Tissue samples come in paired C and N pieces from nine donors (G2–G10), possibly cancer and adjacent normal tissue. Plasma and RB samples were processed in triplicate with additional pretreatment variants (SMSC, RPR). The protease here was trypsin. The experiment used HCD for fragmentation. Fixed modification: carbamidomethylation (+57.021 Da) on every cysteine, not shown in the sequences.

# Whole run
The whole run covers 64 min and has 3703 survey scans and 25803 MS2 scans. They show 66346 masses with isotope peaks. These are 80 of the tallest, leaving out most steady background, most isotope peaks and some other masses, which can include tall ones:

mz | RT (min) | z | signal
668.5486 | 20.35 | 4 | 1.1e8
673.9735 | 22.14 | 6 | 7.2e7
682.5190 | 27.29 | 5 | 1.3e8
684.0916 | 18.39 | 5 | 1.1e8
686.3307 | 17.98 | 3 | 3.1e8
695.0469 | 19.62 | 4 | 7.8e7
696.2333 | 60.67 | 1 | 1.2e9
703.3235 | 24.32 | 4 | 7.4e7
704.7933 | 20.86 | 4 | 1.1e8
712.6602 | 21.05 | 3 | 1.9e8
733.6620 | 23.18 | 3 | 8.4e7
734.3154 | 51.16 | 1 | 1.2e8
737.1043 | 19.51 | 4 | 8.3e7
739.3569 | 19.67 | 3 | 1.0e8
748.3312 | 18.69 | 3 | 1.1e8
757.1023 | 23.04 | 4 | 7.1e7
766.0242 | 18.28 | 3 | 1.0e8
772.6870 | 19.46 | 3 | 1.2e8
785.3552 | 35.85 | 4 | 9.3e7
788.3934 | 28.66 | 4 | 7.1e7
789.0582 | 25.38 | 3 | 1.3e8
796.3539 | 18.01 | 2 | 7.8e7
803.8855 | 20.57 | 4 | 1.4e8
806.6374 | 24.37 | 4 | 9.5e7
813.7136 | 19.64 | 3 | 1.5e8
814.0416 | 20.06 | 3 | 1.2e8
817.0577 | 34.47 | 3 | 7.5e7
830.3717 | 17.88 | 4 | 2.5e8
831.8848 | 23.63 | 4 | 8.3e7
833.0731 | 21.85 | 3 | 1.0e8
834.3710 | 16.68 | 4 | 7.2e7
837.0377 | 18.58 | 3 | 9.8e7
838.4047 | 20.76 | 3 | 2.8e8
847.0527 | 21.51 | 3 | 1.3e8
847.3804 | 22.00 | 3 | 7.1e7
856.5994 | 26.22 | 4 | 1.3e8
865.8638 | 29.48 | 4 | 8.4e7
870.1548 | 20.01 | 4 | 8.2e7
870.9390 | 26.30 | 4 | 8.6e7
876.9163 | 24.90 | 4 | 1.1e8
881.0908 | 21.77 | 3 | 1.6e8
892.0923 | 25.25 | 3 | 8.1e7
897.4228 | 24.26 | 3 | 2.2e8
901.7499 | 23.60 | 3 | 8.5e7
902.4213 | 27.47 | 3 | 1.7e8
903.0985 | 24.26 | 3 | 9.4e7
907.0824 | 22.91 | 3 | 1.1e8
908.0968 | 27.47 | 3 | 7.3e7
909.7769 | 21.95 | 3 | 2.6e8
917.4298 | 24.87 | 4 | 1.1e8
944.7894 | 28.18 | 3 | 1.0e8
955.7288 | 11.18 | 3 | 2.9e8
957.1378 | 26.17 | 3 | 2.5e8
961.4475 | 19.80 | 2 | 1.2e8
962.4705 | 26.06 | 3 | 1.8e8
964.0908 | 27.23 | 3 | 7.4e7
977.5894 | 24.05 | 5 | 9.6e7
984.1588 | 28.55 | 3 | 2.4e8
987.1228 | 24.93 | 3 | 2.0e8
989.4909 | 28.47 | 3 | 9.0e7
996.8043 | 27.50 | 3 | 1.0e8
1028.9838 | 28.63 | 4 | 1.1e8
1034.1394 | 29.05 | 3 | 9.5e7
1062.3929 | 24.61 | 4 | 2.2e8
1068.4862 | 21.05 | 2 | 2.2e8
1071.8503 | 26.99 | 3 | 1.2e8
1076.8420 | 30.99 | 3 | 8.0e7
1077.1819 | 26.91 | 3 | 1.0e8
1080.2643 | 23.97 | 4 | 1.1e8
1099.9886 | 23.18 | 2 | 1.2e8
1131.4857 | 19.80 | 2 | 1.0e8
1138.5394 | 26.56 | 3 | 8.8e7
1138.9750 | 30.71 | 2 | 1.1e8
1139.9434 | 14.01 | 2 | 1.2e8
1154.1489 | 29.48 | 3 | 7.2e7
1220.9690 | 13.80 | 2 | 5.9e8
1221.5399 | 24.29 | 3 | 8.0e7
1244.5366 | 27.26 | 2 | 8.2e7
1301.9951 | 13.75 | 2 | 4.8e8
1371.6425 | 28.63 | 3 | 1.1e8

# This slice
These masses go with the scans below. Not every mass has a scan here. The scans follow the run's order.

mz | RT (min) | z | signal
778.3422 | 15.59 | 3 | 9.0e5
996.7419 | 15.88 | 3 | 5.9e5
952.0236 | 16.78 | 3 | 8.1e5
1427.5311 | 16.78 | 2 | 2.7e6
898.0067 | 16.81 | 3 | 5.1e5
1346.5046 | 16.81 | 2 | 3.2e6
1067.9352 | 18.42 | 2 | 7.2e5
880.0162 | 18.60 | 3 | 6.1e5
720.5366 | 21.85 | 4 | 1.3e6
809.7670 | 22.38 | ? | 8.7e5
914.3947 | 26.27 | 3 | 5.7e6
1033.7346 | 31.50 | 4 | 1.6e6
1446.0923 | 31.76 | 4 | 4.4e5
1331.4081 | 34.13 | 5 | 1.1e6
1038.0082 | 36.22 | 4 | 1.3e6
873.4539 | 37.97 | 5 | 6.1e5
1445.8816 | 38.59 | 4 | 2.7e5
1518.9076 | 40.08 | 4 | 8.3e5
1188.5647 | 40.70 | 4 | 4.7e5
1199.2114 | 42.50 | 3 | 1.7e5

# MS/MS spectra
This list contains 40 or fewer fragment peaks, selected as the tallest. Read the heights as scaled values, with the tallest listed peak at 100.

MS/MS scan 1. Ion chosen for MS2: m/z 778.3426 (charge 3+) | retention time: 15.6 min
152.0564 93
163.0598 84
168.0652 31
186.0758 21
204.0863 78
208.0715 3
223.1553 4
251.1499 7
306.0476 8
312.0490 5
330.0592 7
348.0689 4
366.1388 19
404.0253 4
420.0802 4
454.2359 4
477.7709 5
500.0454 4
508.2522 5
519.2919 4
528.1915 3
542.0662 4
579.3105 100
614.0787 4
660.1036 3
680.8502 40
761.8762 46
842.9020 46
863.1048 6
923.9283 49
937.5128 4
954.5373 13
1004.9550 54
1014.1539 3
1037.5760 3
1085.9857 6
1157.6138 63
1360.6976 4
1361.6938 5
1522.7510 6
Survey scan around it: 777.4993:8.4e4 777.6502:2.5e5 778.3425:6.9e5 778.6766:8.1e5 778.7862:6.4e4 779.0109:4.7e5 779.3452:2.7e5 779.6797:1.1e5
Proposed peptide: no peptide assigned

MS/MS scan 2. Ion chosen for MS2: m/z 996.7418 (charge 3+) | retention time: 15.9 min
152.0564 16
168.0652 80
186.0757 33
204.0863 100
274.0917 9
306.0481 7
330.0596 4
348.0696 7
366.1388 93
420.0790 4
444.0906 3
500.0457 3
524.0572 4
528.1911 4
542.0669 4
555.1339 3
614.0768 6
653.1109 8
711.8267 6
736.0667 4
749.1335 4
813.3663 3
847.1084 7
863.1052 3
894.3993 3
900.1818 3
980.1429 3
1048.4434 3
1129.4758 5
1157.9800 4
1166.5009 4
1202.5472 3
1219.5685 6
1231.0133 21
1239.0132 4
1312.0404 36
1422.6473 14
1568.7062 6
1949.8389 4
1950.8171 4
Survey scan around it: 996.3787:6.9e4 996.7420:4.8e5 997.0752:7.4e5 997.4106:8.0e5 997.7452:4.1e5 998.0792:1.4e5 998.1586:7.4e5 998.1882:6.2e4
Proposed peptide: unidentified

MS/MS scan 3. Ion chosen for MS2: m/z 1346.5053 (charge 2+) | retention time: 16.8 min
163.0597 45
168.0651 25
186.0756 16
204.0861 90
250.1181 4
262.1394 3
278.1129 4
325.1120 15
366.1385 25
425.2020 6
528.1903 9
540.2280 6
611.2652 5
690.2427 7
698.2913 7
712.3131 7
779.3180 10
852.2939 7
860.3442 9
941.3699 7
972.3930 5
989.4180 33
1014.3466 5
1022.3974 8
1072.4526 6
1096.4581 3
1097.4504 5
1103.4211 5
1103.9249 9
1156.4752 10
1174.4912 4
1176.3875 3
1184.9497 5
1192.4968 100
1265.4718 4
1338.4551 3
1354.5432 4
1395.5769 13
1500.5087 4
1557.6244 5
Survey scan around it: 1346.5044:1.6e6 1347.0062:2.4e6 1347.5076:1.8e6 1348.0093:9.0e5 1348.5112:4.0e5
Proposed peptide: N[+1702.5813]YTADYDK
How sure: high
Labelled peaks:
y2	262.14
y3	425.20
y4	540.23
y5	611.27
y6	712.31
b2	278.11
a2	250.12
HexNAc-2H2O oxonium	168.07
HexNAc-H2O oxonium	186.08
HexNAc oxonium	204.09
HexHexNAc oxonium	366.14
Hex2HexNAc oxonium	528.19
Y2++	698.29
Y3++	779.32
Y4++	860.34
Y5++	941.37
Y0	989.42
Y1	1192.50
Y2	1395.58
Y3	1557.62

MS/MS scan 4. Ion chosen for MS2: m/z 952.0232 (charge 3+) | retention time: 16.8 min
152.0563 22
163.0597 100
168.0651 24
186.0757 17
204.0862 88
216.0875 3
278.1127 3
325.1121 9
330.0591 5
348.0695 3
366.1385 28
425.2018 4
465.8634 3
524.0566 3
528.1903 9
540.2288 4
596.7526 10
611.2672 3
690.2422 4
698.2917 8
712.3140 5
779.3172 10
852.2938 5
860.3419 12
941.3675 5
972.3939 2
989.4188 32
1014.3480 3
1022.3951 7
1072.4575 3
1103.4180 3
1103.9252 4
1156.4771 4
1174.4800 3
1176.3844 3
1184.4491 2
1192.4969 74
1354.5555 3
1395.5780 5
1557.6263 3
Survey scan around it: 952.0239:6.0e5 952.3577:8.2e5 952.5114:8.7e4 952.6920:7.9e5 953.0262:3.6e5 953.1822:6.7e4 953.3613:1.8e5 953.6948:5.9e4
Proposed peptide: N[+1864.6342]YTADYDK
How sure: high
Labelled peaks:
y3	425.20
y4	540.23
y5	611.27
y6	712.31
b2	278.11
HexNAc-2H2O oxonium	168.07
HexNAc-H2O oxonium	186.08
HexNAc oxonium	204.09
HexHexNAc oxonium	366.14
Y2+++	465.86
Hex2HexNAc oxonium	528.19
Y1++	596.75
Y2++	698.29
Y3++	779.32
Y4++	860.34
Y5++	941.37
Y0	989.42
Y1	1192.50
Y2	1395.58
Y3	1557.63

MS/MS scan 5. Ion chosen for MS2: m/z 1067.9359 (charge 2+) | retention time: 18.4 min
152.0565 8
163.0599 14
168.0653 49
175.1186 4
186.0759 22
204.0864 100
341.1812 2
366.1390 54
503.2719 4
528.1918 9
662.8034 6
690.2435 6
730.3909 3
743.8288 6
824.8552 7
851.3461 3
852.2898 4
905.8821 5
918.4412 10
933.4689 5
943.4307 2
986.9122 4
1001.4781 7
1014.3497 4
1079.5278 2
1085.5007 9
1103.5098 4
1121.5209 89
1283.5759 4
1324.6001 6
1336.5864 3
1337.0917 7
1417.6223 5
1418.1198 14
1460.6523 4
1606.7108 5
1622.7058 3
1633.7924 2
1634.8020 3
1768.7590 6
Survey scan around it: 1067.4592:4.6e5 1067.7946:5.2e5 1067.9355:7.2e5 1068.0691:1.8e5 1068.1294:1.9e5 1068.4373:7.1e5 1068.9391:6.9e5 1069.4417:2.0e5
Proposed peptide: NATEAAWR with an N-glycan of about 1216 Da, composition not settled
How sure: high
Labelled peaks:
y1	175.12
y4	503.27
HexNAc-2H2O oxonium	168.07
HexNAc-H2O oxonium	186.08
HexNAc oxonium	204.09
HexHexNAc oxonium	366.14
Hex2HexNAc oxonium	528.19
Y2++	662.80
Y3++	743.83
Y4++	824.86
Y5++	905.88
Y0	918.44
Y1	1121.52
Y2	1324.60

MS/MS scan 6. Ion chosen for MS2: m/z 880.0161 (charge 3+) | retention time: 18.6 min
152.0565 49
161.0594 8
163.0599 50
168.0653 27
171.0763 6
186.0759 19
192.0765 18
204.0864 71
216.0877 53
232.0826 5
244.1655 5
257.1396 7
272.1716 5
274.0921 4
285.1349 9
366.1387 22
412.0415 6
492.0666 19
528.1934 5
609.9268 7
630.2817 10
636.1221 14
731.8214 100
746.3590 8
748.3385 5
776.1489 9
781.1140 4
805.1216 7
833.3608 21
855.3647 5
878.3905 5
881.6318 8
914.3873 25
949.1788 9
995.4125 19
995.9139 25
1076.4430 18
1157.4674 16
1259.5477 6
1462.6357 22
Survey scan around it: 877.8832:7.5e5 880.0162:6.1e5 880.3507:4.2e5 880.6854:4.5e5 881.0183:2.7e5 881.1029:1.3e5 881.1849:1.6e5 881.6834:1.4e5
Proposed peptide: HFN[+1378.4757]DSGACVPR
How sure: high
Labelled peaks:
y2	272.17
y7	746.36
b2	285.13
a2	257.14
HexNAc-2H2O oxonium	168.07
HexNAc-H2O oxonium	186.08
HexNAc oxonium	204.09
HexHexNAc oxonium	366.14
Hex2HexNAc oxonium	528.19
Y3+++	609.93
Y0++	630.28
Y1++	731.82
Y2++	833.36
Y3++	914.39
Y4++	995.41
Y5++	1076.44
Y0	1259.55
Y1	1462.64
Y4++ isotope	995.91

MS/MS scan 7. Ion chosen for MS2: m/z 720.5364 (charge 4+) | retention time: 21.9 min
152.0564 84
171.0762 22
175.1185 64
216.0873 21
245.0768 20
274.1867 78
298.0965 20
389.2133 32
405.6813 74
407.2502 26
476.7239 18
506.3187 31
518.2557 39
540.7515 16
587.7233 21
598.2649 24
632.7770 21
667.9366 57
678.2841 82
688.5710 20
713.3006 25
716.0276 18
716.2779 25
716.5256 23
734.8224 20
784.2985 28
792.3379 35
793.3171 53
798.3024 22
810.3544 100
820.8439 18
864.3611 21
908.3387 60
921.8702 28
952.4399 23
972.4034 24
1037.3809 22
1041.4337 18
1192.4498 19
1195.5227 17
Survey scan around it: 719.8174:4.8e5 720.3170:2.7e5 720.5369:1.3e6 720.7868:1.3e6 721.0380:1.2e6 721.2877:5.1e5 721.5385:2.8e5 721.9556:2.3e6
Proposed peptide: RHLVCNGDQDCLDGSDEDDCEDVR
How sure: very high
Labelled peaks:
y1	175.12
y2	274.19
y3	389.21
y4	518.26
y5	678.28
y6	793.32
y7	908.34
y8	1037.38
b3	407.25
b4	506.32
b8	952.44
b8++	476.72
b9++	540.75
b10	1195.52
b10++	598.26
b12++	734.82
b13++	792.34
b14++	820.84
b15++	864.36
b16++	921.87
p-H2O++++	716.03
p-NH3++++	716.28
int. DE	245.08
p-NH3++++ isotope	716.53

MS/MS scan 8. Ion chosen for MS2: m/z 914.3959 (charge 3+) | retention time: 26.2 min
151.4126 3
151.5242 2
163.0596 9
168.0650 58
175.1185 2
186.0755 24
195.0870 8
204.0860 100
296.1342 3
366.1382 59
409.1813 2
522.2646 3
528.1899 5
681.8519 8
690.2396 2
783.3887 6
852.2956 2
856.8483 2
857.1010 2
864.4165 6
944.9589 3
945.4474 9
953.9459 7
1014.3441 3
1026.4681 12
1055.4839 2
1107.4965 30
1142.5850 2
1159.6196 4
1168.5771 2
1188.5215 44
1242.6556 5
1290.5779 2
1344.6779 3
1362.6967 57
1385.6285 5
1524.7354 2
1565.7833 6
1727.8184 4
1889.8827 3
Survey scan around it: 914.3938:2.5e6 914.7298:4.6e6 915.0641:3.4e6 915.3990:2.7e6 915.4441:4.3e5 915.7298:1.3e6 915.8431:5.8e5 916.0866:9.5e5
Proposed peptide: GHTLTLN[+1581.5551]FTR
How sure: high
Labelled peaks:
y1	175.12
b2	195.09
b3	296.13
HexNAc-2H2O oxonium	168.07
HexNAc-H2O oxonium	186.08
HexNAc oxonium	204.09
HexHexNAc oxonium	366.14
Hex2HexNAc oxonium	528.19
Y1++	681.85
Y2++	783.39
Y3++	864.42
Y4++	945.45
Y5++	1026.47
Y0	1159.62
Y1	1362.70
Y2	1565.78
Y3	1727.82
Y4	1889.88

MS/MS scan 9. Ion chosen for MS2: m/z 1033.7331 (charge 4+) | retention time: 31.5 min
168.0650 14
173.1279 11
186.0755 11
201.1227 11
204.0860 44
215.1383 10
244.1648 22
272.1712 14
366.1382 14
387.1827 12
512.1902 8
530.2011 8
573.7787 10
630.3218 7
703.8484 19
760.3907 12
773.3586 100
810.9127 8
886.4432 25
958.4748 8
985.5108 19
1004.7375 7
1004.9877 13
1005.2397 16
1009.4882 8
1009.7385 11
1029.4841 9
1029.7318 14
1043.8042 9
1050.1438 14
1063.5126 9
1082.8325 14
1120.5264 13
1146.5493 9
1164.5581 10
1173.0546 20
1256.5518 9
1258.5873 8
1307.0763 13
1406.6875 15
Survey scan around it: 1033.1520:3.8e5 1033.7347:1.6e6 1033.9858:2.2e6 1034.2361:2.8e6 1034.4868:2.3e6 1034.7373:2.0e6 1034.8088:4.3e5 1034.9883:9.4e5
Proposed peptide: VTPDHVQNTATLEITS[+79.9663]PTTESPHSYTSTAVIPNCGTPK
How sure: low
Runners-up: VTPDHVQNTATLEITSPTTES[+79.9663]PHSYTSTAVIPNCGTPK - very low; VTPDHVQNTATLEITSPTTESPHSY[+79.9663]TSTAVIPNCGTPK - very low
Labelled peaks, taking the likeliest candidate:
y2	244.16
y7	773.36
y7++	387.18
y8	886.44
y9	985.51
y22++	1173.05
y23++	1256.55
y24++	1307.08
b2	201.12
b10	1063.51
b11	1164.56
b13	1406.69
b13++	703.85
b14++	760.39
b15++	810.91
b30+++	1082.83
b31+++	1120.53
b11-H2O	1146.55
b11-H2O++	573.78
b12-H2O++	630.32
a2	173.13
p-NH3++++	1029.48
int. TL	215.14
int. PNCGT	530.20
p-NH3++++ isotope	1029.73

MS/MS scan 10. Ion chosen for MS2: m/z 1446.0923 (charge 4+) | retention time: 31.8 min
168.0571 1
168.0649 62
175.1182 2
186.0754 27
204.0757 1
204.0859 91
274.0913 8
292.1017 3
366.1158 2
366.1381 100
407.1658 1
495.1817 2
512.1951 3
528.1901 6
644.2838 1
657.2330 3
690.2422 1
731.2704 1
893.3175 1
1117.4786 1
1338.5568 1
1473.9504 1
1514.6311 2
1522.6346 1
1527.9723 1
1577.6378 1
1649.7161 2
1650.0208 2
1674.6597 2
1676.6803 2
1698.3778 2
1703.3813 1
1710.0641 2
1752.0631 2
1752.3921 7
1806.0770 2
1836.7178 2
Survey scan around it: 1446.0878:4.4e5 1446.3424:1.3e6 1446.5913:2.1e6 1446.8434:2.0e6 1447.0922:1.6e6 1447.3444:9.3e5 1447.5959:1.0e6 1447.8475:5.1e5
Proposed peptide: unidentified

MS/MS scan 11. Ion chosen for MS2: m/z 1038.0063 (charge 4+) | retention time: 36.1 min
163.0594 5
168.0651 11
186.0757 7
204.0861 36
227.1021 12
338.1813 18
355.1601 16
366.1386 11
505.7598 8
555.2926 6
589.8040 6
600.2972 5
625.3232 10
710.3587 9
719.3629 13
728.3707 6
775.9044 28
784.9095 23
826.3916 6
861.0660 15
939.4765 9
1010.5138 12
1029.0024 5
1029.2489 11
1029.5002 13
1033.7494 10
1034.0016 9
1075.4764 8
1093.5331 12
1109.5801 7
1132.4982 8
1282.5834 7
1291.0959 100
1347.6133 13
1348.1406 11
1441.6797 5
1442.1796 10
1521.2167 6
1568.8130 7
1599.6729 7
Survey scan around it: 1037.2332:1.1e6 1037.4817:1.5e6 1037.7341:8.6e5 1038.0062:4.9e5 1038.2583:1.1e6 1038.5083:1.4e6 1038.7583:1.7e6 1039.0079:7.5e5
Proposed peptide: VKEENPEIAVSASTIPEQIQSLSVHDSQGPPNANEDYR
How sure: high
Labelled peaks:
y2	338.18
y9	1075.48
y10	1132.50
y14	1599.67
y23++	1291.10
y23+++	861.07
y26++	1441.68
b5	600.30
b7	826.39
b8	939.48
b9	1010.51
b9++	505.76
b10	1109.58
b10++	555.29
b14++	728.37
b15	1568.81
b15++	784.91
y23-NH3++	1282.58
b11-H2O++	589.80
b12-H2O++	625.32
b14-H2O++	719.36
b15-H2O++	775.90
p-NH3++++	1033.75
int. PE	227.10
int. PEQ	355.16
p-NH3++++ isotope	1034.00
y26++ isotope	1442.18

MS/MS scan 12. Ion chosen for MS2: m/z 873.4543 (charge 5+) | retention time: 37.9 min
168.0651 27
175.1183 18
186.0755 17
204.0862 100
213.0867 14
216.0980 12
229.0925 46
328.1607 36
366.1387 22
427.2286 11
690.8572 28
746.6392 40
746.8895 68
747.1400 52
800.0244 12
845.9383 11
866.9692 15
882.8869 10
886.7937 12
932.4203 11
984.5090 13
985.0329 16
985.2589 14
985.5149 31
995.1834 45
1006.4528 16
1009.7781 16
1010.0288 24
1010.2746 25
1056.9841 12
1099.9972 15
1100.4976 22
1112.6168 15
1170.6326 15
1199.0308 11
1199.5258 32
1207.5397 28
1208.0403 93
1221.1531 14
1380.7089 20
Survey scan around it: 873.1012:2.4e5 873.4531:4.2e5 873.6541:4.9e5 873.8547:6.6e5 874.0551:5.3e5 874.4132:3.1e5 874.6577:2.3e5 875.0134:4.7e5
Proposed peptide: NNVVSVNKEPVAEPDIM[+15.9949]ATN[+0.9840]GVVHVITNVLQPPANRPQER
How sure: low
Runners-up: NNVVSVNKEPVAEP[+15.9949]DIMATN[+0.9840]GVVHVITNVLQPPANRPQER - very low
Labelled peaks, taking the likeliest candidate:
y1	175.12
y15++	866.97
y17++	985.03
y20++	1112.62
y24+++	886.79
y27+++	995.18
b2	229.09
b3	328.16
b4	427.23
b9	984.51
b13	1380.71
b13++	690.86

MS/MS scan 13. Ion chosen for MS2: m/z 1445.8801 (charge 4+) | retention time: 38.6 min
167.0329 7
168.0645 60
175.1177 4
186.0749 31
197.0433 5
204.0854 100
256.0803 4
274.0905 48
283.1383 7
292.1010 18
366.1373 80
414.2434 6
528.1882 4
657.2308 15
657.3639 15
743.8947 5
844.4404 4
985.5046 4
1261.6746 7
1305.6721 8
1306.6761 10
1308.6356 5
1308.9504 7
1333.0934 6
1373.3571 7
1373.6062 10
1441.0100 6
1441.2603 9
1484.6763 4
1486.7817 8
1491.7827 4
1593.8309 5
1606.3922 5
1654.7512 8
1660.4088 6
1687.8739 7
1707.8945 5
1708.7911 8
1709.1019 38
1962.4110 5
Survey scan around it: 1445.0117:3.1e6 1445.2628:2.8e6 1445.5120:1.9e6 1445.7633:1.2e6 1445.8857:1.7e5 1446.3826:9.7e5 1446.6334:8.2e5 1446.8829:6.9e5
Proposed peptide: no reliable match

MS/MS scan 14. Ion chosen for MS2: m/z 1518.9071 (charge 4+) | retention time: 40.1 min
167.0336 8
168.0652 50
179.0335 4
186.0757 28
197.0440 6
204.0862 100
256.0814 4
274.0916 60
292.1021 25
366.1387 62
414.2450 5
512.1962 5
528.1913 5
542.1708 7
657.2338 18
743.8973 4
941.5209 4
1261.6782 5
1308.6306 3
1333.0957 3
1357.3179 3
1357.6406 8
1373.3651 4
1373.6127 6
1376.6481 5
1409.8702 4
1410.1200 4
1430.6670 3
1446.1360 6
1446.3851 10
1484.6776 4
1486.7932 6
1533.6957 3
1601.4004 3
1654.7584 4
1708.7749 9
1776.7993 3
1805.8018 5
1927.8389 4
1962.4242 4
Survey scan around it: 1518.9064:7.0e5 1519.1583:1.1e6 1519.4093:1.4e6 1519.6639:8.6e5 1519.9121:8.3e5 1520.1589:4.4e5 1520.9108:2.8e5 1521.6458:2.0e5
Proposed peptide: no peptide assigned

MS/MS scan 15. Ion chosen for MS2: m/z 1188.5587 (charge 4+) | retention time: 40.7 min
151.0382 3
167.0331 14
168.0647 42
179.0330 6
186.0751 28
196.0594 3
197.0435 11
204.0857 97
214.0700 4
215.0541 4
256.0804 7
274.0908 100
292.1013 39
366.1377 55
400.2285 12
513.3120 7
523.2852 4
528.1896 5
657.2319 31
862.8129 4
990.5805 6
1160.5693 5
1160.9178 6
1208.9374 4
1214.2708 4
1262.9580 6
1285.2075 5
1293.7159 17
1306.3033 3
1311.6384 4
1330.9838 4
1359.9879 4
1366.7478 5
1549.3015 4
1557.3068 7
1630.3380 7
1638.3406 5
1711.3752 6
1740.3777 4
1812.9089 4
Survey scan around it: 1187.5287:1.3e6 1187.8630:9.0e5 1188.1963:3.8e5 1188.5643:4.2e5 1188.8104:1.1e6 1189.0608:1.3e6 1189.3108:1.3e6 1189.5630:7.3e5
Proposed peptide: unassigned

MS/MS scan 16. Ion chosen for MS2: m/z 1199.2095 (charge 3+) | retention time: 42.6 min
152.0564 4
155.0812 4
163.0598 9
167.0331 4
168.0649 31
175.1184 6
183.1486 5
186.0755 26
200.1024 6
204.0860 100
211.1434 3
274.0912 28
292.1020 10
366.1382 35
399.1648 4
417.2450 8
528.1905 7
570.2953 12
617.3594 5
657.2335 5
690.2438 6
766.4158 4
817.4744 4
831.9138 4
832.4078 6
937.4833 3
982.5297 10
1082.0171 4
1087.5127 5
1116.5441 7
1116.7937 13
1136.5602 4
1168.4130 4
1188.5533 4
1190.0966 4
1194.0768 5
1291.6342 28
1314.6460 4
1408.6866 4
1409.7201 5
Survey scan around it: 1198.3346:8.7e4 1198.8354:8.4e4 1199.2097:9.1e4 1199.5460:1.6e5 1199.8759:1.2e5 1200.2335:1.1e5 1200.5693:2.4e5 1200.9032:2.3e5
Proposed peptide: DLNGNVFQDAVFNQTVTVIER carrying about 1216 Da of N-glycan of unsettled composition
How sure: high
Labelled peaks:
y1	175.12
y3	417.25
y5	617.36
y7	817.47
HexNAc-2H2O oxonium	168.06
HexNAc-H2O oxonium	186.08
HexNAc oxonium	204.09
HexHexNAc oxonium	366.14
Hex2HexNAc oxonium	528.19
Y0++	1190.10
Y1++	1291.63

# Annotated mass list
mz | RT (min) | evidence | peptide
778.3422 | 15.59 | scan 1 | unassigned
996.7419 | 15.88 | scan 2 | unassigned
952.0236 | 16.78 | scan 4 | N[+1864.6342]YTADYDK
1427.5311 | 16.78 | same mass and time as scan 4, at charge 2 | N[+1864.6342]YTADYDK
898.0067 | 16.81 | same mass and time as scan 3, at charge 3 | N[+1702.5813]YTADYDK
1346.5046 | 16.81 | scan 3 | N[+1702.5813]YTADYDK
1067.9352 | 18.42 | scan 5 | NATEAAWR with an N-glycan of about 1216 Da, composition not settled
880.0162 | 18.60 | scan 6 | HFN[+1378.4757]DSGACVPR
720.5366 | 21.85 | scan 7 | RHLVCNGDQDCLDGSDEDDCEDVR
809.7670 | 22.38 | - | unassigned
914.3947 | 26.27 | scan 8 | GHTLTLN[+1581.5551]FTR
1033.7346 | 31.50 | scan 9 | VTPDHVQNTATLEITS[+79.9663]PTTESPHSYTSTAVIPNCGTPK (uncertain)
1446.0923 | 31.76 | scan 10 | unassigned
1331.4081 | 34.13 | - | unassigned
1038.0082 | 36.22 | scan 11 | VKEENPEIAVSASTIPEQIQSLSVHDSQGPPNANEDYR
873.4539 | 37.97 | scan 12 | NNVVSVNKEPVAEPDIM[+15.9949]ATN[+0.9840]GVVHVITNVLQPPANRPQER (uncertain)
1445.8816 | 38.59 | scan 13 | unassigned
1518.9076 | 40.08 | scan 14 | unassigned
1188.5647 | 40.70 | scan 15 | unassigned
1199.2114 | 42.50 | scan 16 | DLNGNVFQDAVFNQTVTVIER, glycosylated (about 1216 Da of glycan, composition uncertain)